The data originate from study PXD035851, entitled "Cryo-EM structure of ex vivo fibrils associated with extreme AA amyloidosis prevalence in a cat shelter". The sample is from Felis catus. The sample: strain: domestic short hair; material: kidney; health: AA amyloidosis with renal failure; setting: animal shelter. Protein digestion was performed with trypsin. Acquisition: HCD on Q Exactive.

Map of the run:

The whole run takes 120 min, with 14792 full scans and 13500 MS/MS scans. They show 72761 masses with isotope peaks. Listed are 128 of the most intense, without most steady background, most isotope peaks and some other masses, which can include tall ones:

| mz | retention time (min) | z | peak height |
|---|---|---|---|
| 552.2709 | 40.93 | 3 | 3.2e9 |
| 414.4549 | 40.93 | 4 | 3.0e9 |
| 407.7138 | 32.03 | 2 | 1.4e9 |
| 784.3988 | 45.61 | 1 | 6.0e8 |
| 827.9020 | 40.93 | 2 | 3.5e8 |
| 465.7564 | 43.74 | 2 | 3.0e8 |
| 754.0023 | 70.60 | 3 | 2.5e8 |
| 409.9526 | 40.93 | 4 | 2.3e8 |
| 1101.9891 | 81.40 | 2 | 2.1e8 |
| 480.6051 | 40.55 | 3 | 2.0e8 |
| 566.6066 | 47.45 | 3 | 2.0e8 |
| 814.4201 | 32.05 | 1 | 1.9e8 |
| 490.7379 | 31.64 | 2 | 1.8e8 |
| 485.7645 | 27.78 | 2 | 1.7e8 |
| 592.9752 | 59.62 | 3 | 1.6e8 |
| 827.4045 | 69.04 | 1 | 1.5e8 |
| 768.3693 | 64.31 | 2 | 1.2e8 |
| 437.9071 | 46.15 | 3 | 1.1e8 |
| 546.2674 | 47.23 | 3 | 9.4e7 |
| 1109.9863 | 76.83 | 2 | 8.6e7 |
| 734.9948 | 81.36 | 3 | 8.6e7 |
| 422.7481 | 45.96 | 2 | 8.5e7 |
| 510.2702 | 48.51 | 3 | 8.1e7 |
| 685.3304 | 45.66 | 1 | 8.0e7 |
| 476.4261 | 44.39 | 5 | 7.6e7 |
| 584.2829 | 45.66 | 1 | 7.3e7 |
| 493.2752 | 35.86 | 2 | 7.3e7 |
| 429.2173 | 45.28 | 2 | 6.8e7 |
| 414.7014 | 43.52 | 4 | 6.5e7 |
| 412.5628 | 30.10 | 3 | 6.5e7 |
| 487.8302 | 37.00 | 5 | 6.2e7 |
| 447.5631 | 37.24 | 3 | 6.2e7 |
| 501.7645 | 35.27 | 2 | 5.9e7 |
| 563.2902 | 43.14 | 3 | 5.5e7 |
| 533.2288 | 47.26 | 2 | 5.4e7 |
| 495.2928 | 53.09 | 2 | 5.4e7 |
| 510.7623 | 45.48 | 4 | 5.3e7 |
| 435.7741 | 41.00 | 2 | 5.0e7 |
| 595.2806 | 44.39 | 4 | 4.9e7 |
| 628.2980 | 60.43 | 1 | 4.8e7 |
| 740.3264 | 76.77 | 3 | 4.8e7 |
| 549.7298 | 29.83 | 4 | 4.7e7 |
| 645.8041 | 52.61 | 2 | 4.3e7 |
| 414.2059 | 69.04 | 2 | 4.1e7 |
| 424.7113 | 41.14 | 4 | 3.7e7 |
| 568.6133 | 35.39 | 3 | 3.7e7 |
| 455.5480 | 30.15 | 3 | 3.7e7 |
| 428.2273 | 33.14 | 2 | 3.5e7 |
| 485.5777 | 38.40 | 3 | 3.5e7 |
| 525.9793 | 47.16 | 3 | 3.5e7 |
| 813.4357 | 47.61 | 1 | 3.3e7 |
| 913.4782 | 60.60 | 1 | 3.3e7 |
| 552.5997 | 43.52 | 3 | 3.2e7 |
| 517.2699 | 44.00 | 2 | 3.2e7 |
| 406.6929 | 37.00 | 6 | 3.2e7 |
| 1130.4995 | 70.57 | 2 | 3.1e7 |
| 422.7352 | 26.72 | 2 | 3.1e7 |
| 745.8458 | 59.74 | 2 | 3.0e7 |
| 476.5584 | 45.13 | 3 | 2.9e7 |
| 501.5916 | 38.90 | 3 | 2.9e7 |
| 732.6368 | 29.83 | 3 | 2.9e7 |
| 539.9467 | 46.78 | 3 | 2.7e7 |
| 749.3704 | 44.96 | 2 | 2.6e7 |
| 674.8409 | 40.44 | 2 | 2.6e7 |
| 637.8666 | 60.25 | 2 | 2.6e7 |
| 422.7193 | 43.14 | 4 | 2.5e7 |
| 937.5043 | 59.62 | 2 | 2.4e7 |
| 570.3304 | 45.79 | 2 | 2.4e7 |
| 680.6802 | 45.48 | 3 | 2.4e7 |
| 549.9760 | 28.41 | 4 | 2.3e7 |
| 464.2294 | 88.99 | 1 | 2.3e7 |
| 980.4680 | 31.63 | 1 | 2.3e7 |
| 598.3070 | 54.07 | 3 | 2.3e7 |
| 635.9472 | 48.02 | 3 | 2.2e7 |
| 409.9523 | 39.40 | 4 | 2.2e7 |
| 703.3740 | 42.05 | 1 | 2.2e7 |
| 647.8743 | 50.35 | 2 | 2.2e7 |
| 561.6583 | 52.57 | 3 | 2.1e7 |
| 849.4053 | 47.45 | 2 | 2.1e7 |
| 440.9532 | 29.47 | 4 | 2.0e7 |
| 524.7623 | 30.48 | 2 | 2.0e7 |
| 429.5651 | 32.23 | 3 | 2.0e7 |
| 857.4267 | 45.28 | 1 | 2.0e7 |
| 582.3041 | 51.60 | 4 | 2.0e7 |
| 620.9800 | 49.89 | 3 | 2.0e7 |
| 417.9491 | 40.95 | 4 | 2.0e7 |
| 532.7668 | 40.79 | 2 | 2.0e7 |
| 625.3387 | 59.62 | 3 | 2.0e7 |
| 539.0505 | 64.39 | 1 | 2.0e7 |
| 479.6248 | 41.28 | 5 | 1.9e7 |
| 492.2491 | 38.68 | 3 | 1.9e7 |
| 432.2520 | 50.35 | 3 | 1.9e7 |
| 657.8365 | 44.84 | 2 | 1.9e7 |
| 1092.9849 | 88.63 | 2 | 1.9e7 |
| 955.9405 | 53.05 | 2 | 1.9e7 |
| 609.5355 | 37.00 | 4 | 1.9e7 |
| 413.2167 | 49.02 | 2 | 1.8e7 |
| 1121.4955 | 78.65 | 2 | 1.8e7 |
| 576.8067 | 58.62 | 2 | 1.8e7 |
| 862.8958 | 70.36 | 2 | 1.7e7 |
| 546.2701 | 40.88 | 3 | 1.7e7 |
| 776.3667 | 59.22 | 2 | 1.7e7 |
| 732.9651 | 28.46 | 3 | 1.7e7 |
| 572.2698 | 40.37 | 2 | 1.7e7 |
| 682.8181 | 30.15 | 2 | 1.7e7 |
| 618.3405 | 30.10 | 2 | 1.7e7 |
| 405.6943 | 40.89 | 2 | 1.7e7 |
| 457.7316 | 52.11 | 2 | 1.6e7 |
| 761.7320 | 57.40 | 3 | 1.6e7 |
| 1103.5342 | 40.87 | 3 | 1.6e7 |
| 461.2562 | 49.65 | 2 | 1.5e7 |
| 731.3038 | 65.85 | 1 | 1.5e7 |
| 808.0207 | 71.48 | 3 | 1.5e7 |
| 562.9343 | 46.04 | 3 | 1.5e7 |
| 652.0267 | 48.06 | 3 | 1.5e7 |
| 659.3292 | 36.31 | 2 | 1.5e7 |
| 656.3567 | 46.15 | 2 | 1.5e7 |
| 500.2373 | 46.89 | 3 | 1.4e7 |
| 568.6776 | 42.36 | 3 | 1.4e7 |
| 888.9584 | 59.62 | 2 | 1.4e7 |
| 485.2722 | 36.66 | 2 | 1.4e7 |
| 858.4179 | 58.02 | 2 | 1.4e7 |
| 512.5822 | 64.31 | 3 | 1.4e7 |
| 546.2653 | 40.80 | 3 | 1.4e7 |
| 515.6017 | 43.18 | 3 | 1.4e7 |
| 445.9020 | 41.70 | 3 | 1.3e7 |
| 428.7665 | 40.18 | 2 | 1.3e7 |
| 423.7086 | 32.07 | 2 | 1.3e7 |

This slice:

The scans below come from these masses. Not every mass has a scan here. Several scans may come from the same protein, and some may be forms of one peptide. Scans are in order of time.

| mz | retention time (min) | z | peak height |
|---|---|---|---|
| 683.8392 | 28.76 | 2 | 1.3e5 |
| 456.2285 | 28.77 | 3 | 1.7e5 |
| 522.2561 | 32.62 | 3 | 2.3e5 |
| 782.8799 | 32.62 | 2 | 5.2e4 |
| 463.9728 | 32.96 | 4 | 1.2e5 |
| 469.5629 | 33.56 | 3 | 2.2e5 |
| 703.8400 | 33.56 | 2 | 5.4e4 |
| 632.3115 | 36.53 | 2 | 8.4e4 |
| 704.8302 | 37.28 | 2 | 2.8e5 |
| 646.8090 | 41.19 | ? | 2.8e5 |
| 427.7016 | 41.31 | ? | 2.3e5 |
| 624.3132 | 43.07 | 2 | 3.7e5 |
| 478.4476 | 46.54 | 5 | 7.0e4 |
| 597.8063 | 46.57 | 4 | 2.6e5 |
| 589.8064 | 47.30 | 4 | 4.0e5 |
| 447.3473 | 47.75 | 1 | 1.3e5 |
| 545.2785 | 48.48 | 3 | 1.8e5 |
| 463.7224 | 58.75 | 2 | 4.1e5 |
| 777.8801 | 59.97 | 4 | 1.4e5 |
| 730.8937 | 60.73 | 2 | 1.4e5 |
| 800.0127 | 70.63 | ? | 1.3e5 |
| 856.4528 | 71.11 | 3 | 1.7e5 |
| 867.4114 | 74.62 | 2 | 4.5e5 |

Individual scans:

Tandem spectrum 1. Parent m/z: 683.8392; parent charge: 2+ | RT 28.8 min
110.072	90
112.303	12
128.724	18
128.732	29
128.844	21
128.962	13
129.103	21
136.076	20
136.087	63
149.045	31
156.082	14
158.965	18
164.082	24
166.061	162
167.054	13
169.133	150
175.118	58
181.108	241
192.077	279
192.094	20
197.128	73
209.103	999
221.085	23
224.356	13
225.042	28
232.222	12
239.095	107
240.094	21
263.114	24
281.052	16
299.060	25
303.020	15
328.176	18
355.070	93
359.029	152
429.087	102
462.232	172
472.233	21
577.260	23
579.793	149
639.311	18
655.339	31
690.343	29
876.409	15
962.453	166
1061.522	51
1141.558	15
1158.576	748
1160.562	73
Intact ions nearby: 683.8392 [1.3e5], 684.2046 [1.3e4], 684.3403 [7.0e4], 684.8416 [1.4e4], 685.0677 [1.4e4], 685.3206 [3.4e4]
Fragment matches: 110.072: imm. H, 169.133: int. PV-CO, 175.118: y1, 181.108: a2, 197.128: int. PV, 209.103: b2, 462.232: y4, 577.260: y5, 579.793: y11 2+, 639.311: y12-H2O 2+, 690.343: y6, 1061.522: y10, 1141.558: y11-NH3, 1158.576: y11
Candidate sequences:
  AHPVSNAIDGTER, probability 0.99

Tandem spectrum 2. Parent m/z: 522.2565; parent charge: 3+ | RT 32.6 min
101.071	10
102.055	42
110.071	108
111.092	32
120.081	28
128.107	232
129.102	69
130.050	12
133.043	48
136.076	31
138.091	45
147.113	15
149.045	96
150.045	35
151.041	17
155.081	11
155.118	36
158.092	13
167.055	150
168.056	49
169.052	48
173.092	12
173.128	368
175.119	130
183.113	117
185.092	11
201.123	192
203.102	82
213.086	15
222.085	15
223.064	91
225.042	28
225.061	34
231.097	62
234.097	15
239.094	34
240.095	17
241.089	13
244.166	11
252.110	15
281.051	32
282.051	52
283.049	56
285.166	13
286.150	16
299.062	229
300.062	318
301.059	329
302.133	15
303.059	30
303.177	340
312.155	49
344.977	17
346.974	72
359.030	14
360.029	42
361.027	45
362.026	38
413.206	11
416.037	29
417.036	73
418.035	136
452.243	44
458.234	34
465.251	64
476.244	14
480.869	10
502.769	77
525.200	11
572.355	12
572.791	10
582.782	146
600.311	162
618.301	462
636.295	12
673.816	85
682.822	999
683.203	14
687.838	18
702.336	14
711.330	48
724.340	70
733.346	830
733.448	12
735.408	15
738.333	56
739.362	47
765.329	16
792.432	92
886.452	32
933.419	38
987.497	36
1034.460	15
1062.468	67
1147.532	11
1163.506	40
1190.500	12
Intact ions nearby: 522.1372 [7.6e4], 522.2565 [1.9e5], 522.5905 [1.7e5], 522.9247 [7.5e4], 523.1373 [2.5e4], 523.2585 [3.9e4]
Fragment matches: 101.071: imm. Q, 102.055: imm. E, 120.081: imm. F, 133.043: imm. C(cam), 158.092: y1-NH3, 173.128: a2, 175.119: y1, 183.113: b2-H2O, 201.123: b2, 203.102: int. TE-CO, 213.086: int. TE-H2O, 231.097: int. TE, 285.166: y2-H2O, 286.150: y2-NH3, 302.133: int. TEA, 303.177: y2, 312.155: b3-H2O, 452.243: y7 2+, 502.769: y8 2+, 582.782: y9 2+, 600.311: y5, 618.301: y10 2+, 673.816: y11-H2O 2+, 682.822: y11 2+, 724.340: y12-H2O 2+, 733.346: y12 2+, 886.452: y7-NH3, 987.497: y8-NH3, 1147.532: y9-NH3
Candidate sequences:
  VTEAC(cam)TFRPAEQR, probability 0.99

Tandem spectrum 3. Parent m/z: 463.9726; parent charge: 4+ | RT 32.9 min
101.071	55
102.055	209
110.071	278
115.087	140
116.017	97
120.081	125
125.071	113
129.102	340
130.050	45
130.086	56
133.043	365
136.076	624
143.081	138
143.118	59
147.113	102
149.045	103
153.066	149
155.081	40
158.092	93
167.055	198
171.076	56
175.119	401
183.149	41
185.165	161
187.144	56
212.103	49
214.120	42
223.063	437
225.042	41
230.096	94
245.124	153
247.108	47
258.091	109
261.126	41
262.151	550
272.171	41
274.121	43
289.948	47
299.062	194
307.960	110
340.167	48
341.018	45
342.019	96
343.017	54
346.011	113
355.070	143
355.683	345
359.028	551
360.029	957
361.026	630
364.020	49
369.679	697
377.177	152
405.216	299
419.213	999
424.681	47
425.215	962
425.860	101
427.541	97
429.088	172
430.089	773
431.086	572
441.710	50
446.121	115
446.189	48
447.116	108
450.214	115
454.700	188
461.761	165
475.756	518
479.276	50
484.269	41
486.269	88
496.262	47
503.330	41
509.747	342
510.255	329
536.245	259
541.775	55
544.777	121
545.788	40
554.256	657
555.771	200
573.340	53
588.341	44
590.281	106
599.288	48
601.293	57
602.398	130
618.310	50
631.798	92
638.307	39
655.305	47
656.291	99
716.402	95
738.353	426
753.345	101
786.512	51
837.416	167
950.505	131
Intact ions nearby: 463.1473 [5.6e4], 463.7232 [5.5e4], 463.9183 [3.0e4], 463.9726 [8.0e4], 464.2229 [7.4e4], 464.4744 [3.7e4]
Fragment matches: 102.055: imm. E, 110.071: imm. H, 133.043: imm. C(cam), 136.076: imm. Y, 158.092: y1-NH3, 175.119: y1, 187.144: a2, 245.124: y2-NH3, 262.151: y2, 369.679: b6 2+, 419.213: b7 2+, 425.215: y3, 475.756: b8 2+, 486.269: b4, 536.245: y4-H2O, 554.256: y4, 555.771: b9 2+, 590.281: b10-H2O 2+, 599.288: b10 2+, 601.293: b5, 655.305: y5, 738.353: b6, 837.416: b7, 950.505: b8
Candidate sequences:
  ITRDDHVIC(cam)STEYSR isolated at M+1, probability 0.99

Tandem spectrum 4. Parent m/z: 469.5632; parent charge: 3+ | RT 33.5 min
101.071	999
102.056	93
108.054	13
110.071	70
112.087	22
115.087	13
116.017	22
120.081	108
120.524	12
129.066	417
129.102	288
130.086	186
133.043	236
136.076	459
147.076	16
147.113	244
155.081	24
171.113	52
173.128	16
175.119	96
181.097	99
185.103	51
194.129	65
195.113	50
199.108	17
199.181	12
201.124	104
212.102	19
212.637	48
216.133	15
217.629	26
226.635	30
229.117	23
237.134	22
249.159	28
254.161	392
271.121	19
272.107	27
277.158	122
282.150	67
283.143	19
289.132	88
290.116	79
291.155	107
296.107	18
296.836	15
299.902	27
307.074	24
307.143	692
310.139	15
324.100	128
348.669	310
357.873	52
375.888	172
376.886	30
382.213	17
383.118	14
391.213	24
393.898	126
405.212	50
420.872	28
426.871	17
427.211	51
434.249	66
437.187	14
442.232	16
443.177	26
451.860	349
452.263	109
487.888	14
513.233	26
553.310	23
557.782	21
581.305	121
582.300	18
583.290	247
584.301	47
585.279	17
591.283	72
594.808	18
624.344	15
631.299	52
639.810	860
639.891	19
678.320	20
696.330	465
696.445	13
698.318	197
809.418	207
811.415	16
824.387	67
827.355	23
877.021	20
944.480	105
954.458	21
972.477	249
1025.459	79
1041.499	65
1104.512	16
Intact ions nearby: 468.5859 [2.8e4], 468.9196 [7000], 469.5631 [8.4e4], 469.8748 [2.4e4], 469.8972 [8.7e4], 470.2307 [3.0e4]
Fragment matches: 101.071: a2, 102.056: imm. E, 112.087: imm. R-NH3, 129.066: b2, 129.102: y1-H2O, 130.086: y1-NH3, 133.043: imm. C(cam), 136.076: imm. Y, 147.113: y1, 171.113: int. PT-CO, 181.097: int. PT-H2O, 199.108: int. PT, 201.124: int. DL-CO, 229.117: int. DL, 254.161: int. PR, 282.150: b6-NH3 2+, 289.132: y2-H2O, 290.116: y2-NH3, 296.107: int. YC(cam)-CO, 307.143: y2, 324.100: int. YC(cam), 437.187: int. LYC(cam), 443.177: int. PTED, 452.263: int. PRPT, 513.233: y8 2+, 581.305: int. PRPTE, 583.290: y4, 591.283: y9 2+, 631.299: y10-NH3 2+, 639.810: y10 2+, 696.330: int. PRPTED, 698.318: y5, 824.387: b8, 827.355: y6, 1025.459: y8
Candidate sequences:
  GAPRPTEDLYC(cam)K, probability 0.99

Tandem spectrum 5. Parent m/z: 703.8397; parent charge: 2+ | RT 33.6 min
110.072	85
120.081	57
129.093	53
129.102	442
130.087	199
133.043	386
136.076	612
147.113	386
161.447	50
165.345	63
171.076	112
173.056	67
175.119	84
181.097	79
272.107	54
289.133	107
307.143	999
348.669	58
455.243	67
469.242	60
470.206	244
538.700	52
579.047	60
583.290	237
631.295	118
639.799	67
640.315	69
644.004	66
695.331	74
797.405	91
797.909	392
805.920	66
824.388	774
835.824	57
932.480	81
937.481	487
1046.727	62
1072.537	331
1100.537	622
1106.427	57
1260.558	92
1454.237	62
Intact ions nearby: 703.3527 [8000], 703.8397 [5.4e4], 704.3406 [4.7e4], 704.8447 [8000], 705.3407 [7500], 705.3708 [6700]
Same neutral mass as scan 4, at another charge and at about the same time. Recurring here: scan 4's b8, y1, y2 and y4.
Fragment matches: 129.102: y1-H2O, 130.087: y1-NH3, 133.043: imm. C(cam), 136.076: imm. Y, 147.113: y1, 289.133: y2-H2O, 307.143: y2, 469.242: b9 2+, 470.206: y3, 583.290: y4, 631.295: y10-NH3 2+, 695.331: precursor-NH3 2+, 824.388: b8, 937.481: b9, 1072.537: a10, 1100.537: b10, 1260.558: b11
Candidate sequences:
  GAPRPTEDLYC(cam)K, probability 0.90

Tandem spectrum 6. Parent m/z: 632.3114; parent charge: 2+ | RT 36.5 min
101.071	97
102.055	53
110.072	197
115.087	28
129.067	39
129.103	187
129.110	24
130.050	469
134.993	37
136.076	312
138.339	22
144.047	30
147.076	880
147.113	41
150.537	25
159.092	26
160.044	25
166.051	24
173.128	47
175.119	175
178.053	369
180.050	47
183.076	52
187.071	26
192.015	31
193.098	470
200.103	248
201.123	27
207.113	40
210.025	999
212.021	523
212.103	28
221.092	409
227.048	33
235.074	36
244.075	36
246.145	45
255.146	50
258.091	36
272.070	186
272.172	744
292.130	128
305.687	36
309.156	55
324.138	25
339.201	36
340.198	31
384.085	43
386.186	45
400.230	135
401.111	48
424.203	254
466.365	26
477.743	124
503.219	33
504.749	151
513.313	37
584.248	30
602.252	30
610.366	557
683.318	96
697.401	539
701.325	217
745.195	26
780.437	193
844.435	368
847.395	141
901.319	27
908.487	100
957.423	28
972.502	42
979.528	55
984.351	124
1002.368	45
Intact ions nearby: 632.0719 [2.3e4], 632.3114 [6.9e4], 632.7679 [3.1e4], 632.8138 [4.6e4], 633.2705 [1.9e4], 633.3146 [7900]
Fragment matches: 101.071: imm. Q, 136.076: imm. Y, 175.119: y1, 193.098: a2, 221.092: b2, 255.146: y2-NH3, 272.172: y2, 292.130: b3, 305.687: y5 2+, 339.201: int. PIQ, 340.198: y6-H2O 2+, 400.230: y3, 477.743: y8-H2O 2+, 513.313: y4, 610.366: y5, 697.401: y6, 780.437: y7-CH4SO, 844.435: y7, 972.502: y8, 979.528: y9-CH4SO
Candidate sequences:
  GYAQM(ox)SPIQPR, probability 0.99

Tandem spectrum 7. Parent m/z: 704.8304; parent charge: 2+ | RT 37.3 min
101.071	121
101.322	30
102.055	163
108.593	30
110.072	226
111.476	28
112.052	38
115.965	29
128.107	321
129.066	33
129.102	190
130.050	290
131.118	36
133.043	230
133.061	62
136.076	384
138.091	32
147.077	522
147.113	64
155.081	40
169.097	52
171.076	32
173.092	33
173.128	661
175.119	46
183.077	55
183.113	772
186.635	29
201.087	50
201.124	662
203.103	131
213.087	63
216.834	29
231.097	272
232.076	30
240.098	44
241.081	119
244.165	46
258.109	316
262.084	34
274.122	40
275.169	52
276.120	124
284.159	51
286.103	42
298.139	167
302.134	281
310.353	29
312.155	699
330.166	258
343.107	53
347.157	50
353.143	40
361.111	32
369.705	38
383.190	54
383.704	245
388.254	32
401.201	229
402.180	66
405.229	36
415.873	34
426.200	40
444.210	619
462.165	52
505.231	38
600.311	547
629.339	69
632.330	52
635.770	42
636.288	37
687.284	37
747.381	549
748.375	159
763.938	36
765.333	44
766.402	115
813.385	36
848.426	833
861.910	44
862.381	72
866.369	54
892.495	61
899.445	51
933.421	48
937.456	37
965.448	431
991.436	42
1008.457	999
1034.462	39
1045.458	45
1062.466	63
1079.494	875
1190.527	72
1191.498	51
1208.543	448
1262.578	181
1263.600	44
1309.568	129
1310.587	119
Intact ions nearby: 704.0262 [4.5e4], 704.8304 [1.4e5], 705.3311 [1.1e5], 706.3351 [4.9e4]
Compared with scan 2, this peptide measures about 156.10 Da lighter. Recurring here: that scan's b2. Moved by the same mass: that scan's y2 to 147.077 (y1 here), y5 to 444.210 (y4 here).
Fragment matches: 101.071: imm. Q, 102.055: imm. E, 129.066: y1-H2O, 130.050: y1-NH3, 133.043: imm. C(cam), 147.077: y1, 169.097: int. PA, 173.092: int. EA-CO, 173.128: a2, 183.077: int. EA-H2O, 183.113: b2-H2O, 201.087: int. EA, 201.124: b2, 203.103: int. TE-CO, 213.087: int. TE-H2O, 231.097: int. TE, 232.076: int. AC(cam), 258.109: y2-H2O, 262.084: int. C(cam)T, 276.120: y2, 298.139: int. PAE, 302.134: int. TEA, 312.155: b3-H2O, 330.166: b3, 347.157: y3, 383.190: b4-H2O, 401.201: b4, 426.200: y4-H2O, 444.210: y4, 462.165: int. TEAC(cam), 600.311: y5, 747.381: y6, 848.426: y7, 937.456: a8, 965.448: b8, 991.436: y8-NH3, 1008.457: y8, 1062.466: y9-NH3, 1079.494: y9, 1190.527: y10-H2O, 1191.498: y10-NH3, 1208.543: y10, 1262.578: b11
Candidate sequences:
  VTEAC(cam)TFRPAEQ, probability 0.99

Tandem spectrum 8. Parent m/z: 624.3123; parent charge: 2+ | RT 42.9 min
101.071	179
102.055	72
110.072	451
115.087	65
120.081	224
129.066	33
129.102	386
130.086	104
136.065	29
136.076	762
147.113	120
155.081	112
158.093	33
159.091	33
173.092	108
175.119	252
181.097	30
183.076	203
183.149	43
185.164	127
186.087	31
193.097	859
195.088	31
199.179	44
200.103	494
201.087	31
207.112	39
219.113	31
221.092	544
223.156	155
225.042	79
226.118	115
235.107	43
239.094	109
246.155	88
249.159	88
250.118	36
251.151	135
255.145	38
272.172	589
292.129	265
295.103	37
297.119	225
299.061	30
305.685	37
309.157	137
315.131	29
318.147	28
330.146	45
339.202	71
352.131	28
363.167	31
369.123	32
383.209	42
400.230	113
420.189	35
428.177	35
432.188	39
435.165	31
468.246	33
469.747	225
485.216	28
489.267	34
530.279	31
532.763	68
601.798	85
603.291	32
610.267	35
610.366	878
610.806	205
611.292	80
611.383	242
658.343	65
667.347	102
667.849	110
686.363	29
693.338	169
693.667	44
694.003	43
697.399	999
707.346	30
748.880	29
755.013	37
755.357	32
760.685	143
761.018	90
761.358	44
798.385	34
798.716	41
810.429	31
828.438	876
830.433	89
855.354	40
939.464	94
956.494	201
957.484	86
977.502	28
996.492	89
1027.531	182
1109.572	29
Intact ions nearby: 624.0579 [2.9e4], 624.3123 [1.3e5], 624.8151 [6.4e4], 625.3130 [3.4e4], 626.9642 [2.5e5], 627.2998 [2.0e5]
Relative to scan 6, this peptide measures about 16.00 Da lighter. Recurring here: scan 6's b2, b3, y1, y2, y3, y5, y5 2+ and y6. Shifted by that mass: that scan's y7 to 828.438, y8 to 956.494.
Fragment matches: 101.071: imm. Q, 136.076: imm. Y, 158.093: y1-NH3, 175.119: y1, 193.097: a2, 200.103: int. AQ, 207.112: int. YA-CO, 221.092: b2, 226.118: int. QP, 235.107: int. YA, 255.145: y2-NH3, 272.172: y2, 292.129: b3, 305.685: y5 2+, 339.202: int. PIQ, 363.167: int. YAQ, 400.230: y3, 420.189: b4, 469.747: y8-H2O 2+, 610.366: y5, 697.399: y6, 810.429: y7-H2O, 828.438: y7, 939.464: y8-NH3, 956.494: y8, 1027.531: y9
Candidate sequences:
  GYAQMSPIQPR, probability 0.99

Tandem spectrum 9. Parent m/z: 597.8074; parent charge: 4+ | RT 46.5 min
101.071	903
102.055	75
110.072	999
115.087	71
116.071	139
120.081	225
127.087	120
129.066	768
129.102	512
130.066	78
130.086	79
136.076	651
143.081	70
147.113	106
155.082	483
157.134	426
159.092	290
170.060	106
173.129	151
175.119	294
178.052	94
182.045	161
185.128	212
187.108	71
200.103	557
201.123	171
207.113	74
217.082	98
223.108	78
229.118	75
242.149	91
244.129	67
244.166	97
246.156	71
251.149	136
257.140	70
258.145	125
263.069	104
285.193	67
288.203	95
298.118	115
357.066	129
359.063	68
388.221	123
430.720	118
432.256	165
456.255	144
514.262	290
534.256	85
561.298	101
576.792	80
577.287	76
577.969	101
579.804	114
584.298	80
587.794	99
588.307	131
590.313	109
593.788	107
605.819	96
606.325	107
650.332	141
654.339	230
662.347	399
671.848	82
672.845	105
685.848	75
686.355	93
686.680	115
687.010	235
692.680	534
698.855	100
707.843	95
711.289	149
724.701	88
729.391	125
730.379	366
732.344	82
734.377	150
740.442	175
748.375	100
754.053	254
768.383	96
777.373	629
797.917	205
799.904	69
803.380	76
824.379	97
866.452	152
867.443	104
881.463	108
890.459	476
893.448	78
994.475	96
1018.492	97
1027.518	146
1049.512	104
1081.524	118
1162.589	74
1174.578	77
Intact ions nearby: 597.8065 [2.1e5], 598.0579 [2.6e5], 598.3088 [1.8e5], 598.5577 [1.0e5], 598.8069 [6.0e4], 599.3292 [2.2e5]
Fragment matches: 101.071: a2, 102.055: imm. E, 110.072: imm. H, 115.087: int. AA-CO, 120.081: imm. F, 129.066: b2, 143.081: int. AA, 157.134: int. AL-CO, 175.119: y1, 185.128: int. AL, 187.108: int. SV, 200.103: b3, 201.123: int. LD-CO, 217.082: int. DT, 229.118: int. LD, 251.149: int. HL, 258.145: int. ASV, 432.256: y4, 514.262: y9 2+, 561.298: y5, 577.969: y15 3+, 587.794: y10 2+, 654.339: y17 3+, 662.347: y6, 672.845: y12 2+, 692.680: y18 3+, 729.391: y13 2+, 730.379: y19 3+, 754.053: y20 3+, 777.373: y7, 797.917: y14 2+, 866.452: y15 2+, 890.459: y8, 1027.518: y9, 1049.512: b20-NH3 2+, 1174.578: y10
Candidate sequences:
  GAALDTQHHLAVFHLDTEASVR, probability 0.99

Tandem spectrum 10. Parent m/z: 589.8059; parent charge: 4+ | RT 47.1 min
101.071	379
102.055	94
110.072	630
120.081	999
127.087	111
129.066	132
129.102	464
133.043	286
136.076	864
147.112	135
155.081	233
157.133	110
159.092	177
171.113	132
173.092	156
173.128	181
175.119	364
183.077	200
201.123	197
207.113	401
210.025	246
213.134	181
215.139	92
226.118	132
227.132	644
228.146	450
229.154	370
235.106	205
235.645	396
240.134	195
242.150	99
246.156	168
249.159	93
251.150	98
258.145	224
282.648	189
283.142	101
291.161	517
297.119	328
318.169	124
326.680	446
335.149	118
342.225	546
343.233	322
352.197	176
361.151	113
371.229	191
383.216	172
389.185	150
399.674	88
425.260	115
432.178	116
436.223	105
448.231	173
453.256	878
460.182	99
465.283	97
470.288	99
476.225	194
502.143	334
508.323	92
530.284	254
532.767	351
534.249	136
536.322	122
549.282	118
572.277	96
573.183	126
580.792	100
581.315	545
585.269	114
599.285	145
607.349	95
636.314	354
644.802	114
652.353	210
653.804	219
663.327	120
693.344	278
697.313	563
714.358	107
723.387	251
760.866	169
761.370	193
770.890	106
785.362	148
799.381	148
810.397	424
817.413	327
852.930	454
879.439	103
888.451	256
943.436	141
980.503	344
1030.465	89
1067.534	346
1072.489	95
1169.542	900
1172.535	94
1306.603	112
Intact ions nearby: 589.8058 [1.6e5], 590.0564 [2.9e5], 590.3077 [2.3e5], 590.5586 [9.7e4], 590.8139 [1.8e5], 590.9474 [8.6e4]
Fragment matches: 101.071: imm. Q, 110.072: imm. H, 133.043: imm. C(cam), 136.076: imm. Y, 175.119: y1, 215.139: int. LT, 226.118: int. PQ, 227.132: b4 2+, 228.146: b2, 251.150: int. LH, 282.648: b5-NH3 2+, 291.161: b5 2+, 318.169: b6-NH3 2+, 326.680: b6 2+, 335.149: y2, 352.197: int. TLH, 425.260: a4, 448.231: y3, 453.256: b4, 465.283: int. LTLH, 549.282: y4, 581.315: b5, 585.269: y9 2+, 636.314: y5, 644.802: y10-H2O 2+, 652.353: b6, 653.804: y10 2+, 714.358: b13-NH3 2+, 723.387: b7, 760.866: y12 2+, 761.370: y12 2+ 13C, 799.381: y6, 817.413: y13 2+, 852.930: y14 2+, 879.439: y15-H2O 2+, 888.451: y15 2+, 1072.489: y8, 1169.542: y9, 1306.603: y10
Candidate sequences:
  RAPQQAALTLHPC(cam)LYSTLC(cam)R, probability 0.99

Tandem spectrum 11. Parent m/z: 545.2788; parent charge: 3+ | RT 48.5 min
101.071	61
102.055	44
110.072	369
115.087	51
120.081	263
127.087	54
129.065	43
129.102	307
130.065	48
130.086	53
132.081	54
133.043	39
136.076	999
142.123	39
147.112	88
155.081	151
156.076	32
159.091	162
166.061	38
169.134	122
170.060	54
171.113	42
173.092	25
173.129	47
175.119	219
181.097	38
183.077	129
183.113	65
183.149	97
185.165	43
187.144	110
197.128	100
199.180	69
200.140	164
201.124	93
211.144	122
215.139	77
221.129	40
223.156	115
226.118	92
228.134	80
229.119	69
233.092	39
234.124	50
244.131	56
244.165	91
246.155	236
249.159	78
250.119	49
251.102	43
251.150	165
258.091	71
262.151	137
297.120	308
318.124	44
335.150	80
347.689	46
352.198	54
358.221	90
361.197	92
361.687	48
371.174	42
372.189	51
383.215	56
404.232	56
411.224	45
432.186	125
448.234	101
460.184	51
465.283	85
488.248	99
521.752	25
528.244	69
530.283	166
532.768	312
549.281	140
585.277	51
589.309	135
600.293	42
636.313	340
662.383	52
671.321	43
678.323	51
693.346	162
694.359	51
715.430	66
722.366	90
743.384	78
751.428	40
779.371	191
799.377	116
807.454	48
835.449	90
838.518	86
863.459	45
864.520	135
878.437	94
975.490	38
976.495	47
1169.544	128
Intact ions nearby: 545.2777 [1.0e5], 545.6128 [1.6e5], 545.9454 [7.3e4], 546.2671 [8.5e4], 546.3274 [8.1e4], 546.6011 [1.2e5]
Against scan 10, this peptide measures about 722.38 Da lighter. The peaks in common include scan 10's y1, y2, y3, y4, y5, y6, y9 and y9 2+.
Fragment matches: 110.072: imm. H, 133.043: imm. C(cam), 136.076: imm. Y, 175.119: y1, 187.144: a2, 197.128: b2-H2O, 215.139: b2, 318.124: y2-NH3, 335.150: y2, 352.198: int. TLH, 361.687: b6 2+, 371.174: int. PC(cam)L, 448.234: y3, 465.283: b4, 549.281: y4, 585.277: y9 2+, 636.313: y5, 722.366: b6, 799.377: y6, 807.454: a7, 835.449: b7, 1169.544: y9
Candidate sequences:
  LTLHPC(cam)LYSTLC(cam)R, probability 0.99

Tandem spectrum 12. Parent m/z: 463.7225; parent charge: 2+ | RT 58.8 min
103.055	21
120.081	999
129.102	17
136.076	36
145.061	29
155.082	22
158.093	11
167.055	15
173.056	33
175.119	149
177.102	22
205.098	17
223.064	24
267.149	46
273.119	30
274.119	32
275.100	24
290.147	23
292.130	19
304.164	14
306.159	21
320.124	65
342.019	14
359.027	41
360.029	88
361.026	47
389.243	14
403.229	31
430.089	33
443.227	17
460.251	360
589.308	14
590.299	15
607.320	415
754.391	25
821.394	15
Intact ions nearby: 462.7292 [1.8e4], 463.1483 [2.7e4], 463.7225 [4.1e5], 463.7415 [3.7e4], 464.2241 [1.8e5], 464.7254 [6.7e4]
Fragment matches: 120.081: imm. F, 145.061: a2, 158.093: y1-NH3, 173.056: b2, 175.119: y1, 177.102: int. GF-CO, 205.098: int. GF, 273.119: y2-NH3, 290.147: y2, 292.130: a3, 304.164: y5 2+, 320.124: b3, 403.229: y3, 443.227: y4-NH3, 460.251: y4, 589.308: y5-H2O, 590.299: y5-NH3, 607.320: y5, 754.391: y6
Candidate sequences:
  DGFFGLDR, probability 0.99

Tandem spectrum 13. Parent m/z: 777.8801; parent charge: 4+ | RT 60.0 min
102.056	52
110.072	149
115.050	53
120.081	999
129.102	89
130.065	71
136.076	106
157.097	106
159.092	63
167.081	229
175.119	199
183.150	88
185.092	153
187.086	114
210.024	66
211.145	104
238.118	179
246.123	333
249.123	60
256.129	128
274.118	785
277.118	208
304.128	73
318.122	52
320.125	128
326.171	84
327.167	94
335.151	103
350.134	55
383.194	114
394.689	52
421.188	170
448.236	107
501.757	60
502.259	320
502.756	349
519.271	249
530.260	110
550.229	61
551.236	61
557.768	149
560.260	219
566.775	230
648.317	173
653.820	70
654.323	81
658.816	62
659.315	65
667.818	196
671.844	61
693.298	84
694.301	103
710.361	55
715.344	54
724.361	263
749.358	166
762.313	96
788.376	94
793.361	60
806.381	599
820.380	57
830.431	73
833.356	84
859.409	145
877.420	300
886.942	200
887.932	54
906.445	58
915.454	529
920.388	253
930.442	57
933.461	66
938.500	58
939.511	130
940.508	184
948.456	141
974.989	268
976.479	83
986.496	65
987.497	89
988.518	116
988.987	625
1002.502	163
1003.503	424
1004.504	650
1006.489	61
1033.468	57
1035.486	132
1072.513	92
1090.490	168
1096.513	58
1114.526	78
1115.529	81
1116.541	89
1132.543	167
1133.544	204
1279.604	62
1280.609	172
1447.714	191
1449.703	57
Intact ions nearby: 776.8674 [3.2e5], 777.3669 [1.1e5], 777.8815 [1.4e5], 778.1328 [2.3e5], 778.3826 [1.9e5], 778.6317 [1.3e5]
Fragment matches: 102.056: imm. E, 110.072: imm. H, 120.081: imm. F, 136.076: imm. Y, 157.097: int. PS-CO, 167.081: int. PS-H2O, 175.119: y1, 183.150: int. LP-CO, 185.092: int. PS, 211.145: int. LP, 238.118: int. PSA-H2O, 256.129: int. PSA, 318.122: y2-NH3, 320.125: int. DGF, 326.171: int. PLD, 327.167: int. PSAA, 335.151: y2, 383.194: int. PLDG, 394.689: y7-H2O 2+, 448.236: y3, 519.271: y4, 530.260: int. PLDGF, 557.768: y11-H2O 2+, 566.775: y11 2+, 648.317: y5, 658.816: b10-H2O 2+, 659.315: b10-H2O 2+ 13C, 667.818: b10 2+, 724.361: b11 2+, 749.358: y6, 788.376: y7-H2O, 806.381: y7, 820.380: b6, 859.409: y8-H2O, 877.420: y8, 886.942: b14 2+, 906.445: b15-H2O 2+, 915.454: b15 2+, 930.442: y9-H2O, 933.461: b7, 948.456: y9, 988.987: b16 2+, 1035.486: y10, 1072.513: b18-NH3 2+, 1096.513: b8, 1114.526: y11-H2O, 1115.529: y11-H2O 13C, 1116.541: b19 2+, 1132.543: y11, 1133.544: y11 13C, 1279.604: y12, 1447.714: b11
Candidate sequences:
  FRENC(cam)LLYTHLPLDGFPSAAGTEALC(cam)R, probability 0.99
Probably mixed in: SWFEPLVQDM(ox)QR [z=2] - 274.118: b2, 421.188: b3, 550.229: b4, 693.298: y5, 987.497: b8, 1002.502: y8

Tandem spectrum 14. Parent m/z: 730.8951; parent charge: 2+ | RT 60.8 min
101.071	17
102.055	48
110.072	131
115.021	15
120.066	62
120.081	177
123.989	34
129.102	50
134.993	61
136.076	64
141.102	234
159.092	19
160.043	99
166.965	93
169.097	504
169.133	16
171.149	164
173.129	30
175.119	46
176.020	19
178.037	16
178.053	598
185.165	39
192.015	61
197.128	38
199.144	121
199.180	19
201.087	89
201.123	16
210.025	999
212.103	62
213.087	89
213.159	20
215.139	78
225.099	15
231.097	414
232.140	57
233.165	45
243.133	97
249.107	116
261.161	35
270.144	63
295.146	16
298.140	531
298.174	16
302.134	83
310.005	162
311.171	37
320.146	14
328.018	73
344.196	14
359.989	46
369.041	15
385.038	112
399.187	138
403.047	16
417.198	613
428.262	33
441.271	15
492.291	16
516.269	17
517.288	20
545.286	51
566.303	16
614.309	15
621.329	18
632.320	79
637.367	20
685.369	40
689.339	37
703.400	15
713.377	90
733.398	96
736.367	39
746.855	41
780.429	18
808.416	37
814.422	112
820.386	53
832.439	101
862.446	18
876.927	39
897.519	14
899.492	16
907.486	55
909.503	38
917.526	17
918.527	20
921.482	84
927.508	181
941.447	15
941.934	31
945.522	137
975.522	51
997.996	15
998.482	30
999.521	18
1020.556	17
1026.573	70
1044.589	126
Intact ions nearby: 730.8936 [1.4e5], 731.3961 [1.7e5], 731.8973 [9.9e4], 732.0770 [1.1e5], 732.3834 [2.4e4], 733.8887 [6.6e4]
Fragment matches: 102.055: y1-H2O, 110.072: imm. H, 120.066: y1, 120.081: imm. F, 231.097: y2-H2O, 249.107: y2, 295.146: b2, 298.140: int. PAE, 302.134: y3-H2O, 320.146: y3, 399.187: y4-H2O, 417.198: y4, 516.269: y5, 545.286: b4, 614.309: b5-H2O, 632.320: b5, 713.377: b6-H2O, 814.422: b7-H2O, 832.439: b7, 917.526: a8, 918.527: a8 13C, 927.508: b8-H2O, 945.522: b8, 1026.573: b9-H2O, 1044.589: b9
Candidate sequences:
  FFLHSVTLVPAET, probability 0.99

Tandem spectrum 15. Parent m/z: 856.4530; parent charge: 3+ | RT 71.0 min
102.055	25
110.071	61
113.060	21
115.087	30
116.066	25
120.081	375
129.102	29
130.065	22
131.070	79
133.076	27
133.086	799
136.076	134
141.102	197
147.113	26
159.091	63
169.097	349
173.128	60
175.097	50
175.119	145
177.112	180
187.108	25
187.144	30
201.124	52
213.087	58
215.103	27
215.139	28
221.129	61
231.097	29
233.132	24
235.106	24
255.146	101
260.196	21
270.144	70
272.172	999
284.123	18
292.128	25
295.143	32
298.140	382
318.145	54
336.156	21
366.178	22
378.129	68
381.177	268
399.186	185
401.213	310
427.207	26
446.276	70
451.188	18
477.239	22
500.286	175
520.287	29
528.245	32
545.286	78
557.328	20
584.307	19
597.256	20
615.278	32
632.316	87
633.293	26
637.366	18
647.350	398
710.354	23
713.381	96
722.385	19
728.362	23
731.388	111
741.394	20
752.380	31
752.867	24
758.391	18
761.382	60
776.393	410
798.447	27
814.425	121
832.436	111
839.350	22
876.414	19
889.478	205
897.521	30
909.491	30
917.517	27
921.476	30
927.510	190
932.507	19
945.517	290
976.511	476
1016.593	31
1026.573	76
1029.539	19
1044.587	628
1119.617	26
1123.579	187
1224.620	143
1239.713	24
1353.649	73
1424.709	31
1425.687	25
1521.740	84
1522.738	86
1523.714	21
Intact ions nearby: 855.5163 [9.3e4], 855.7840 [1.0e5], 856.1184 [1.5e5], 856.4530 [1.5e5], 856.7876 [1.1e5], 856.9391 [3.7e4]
Fragment matches: 102.055: imm. E, 110.071: imm. H, 120.081: imm. F, 141.102: int. PA-CO, 169.097: int. PA, 173.128: int. VT-CO, 175.119: y1, 187.108: int. SV, 187.144: int. TL-CO, 201.124: int. VT, 213.087: int. ET-H2O, 215.139: int. TL, 231.097: int. ET, 235.106: int. FS, 255.146: y2-NH3, 272.172: y2, 295.143: b2, 298.140: int. PAE, 318.145: int. TFS-H2O, 336.156: int. TFS, 399.186: int. PAET, 401.213: y3, 500.286: y4, 545.286: b4, 632.316: b5, 647.350: y5, 713.381: b6-H2O, 731.388: b6, 752.380: y13-H2O 2+, 752.867: y13-NH3 2+, 758.391: y6-H2O, 761.382: y13 2+, 776.393: y6, 814.425: b7-H2O, 832.436: b7, 889.478: y7, 917.517: a8, 927.510: b8-H2O, 945.517: b8, 976.511: y8, 1016.593: a9, 1026.573: b9-H2O, 1044.587: b9, 1123.579: y9, 1224.620: y10, 1424.709: y12
Candidate sequences:
  FFLHSVTLVPAETFSLEFVEPR isolated at M+2, probability 0.99

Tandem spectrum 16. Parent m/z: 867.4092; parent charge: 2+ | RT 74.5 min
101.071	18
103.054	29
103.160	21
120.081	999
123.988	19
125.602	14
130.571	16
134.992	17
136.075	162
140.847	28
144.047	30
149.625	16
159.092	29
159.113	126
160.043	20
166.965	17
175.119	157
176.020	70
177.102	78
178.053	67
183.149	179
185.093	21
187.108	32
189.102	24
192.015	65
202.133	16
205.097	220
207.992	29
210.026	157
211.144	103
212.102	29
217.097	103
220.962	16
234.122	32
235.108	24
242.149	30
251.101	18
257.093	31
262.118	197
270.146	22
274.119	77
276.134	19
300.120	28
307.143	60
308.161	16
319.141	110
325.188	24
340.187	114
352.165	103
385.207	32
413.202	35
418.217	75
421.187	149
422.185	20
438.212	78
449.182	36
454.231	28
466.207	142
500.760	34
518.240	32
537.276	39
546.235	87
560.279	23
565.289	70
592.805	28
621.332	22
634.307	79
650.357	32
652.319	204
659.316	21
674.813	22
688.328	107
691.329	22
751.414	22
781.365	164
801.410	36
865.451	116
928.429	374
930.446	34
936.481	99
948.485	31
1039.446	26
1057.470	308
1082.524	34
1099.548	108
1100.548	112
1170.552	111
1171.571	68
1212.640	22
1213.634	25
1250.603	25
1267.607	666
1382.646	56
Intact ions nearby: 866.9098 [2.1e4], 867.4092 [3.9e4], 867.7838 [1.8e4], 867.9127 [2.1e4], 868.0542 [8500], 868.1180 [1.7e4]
Fragment matches: 120.081: imm. F, 159.092: imm. W, 175.119: y1, 177.102: a2, 183.149: int. PL-CO, 205.097: b2, 211.144: int. PL, 212.102: int. NP, 217.097: int. SF-H2O, 234.122: int. FN-CO, 235.108: int. SF, 262.118: int. FN, 319.141: int. GFN, 325.188: int. NPL, 340.187: int. PLE, 352.165: b3, 418.217: y3, 438.212: a4, 449.182: b4-NH3, 454.231: int. NPLE, 466.207: b4, 546.235: b5-NH3, 565.289: y4, 634.307: y10 2+, 652.319: y5, 659.316: b6-NH3, 691.329: y11 2+, 781.365: y6, 928.429: y7, 1057.470: y8, 1170.552: y9, 1267.607: y10
Candidate sequences:
  FGFNPLEFESFGWR isolated at M+1, probability 0.99

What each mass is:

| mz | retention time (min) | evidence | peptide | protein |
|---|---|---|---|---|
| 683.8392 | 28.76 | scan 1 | AHPVSNAIDGTER | LAMA5 |
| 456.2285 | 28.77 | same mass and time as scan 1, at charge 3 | AHPVSNAIDGTER | LAMA5 |
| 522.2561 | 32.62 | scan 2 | VTEAC(cam)TFRPAEQR | LAMA5 |
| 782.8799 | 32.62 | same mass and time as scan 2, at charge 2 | VTEAC(cam)TFRPAEQR | LAMA5 |
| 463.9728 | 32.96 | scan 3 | ITRDDHVIC(cam)STEYSR isolated at M+1 | LAMA5 |
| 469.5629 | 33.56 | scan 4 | GAPRPTEDLYC(cam)K | LAMA5 |
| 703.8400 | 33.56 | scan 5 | GAPRPTEDLYC(cam)K | LAMA5 |
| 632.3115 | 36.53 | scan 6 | GYAQM(ox)SPIQPR | LAMA5 |
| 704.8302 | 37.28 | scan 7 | VTEAC(cam)TFRPAEQ | LAMA5 |
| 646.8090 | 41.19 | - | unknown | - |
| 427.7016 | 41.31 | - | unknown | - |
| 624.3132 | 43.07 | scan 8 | GYAQMSPIQPR | LAMA5 |
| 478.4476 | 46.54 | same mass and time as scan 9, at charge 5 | GAALDTQHHLAVFHLDTEASVR | LAMA5 |
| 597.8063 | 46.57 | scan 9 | GAALDTQHHLAVFHLDTEASVR | LAMA5 |
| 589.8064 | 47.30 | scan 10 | RAPQQAALTLHPC(cam)LYSTLC(cam)R | LAMA5 |
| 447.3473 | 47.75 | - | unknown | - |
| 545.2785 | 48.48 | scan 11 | LTLHPC(cam)LYSTLC(cam)R | LAMA5 |
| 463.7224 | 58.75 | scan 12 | DGFFGLDR | LAMA5 |
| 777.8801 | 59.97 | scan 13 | FRENC(cam)LLYTHLPLDGFPSAAGTEALC(cam)R | LAMA5 |
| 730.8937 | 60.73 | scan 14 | FFLHSVTLVPAET | LAMA5 |
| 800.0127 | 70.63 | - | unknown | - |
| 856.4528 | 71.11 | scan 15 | FFLHSVTLVPAETFSLEFVEPR isolated at M+2 | LAMA5 |
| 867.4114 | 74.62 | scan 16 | FGFNPLEFESFGWR isolated at M+1 | LAMA5 |

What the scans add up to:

- Scans 1, 2, 3, 4, 5, 6, 7, 8, 9, 10, 11, 12, 13, 14, 15 and 16: 14 peptides of Laminin subunit alpha 5 (LAMA5, A0ABI7WFL7). These scans cover residues 72-83, 114-126, 207-221, 812-819, 890-914, 1026-1065, 1132-1173 and 1181-1202 of its 3698 residues.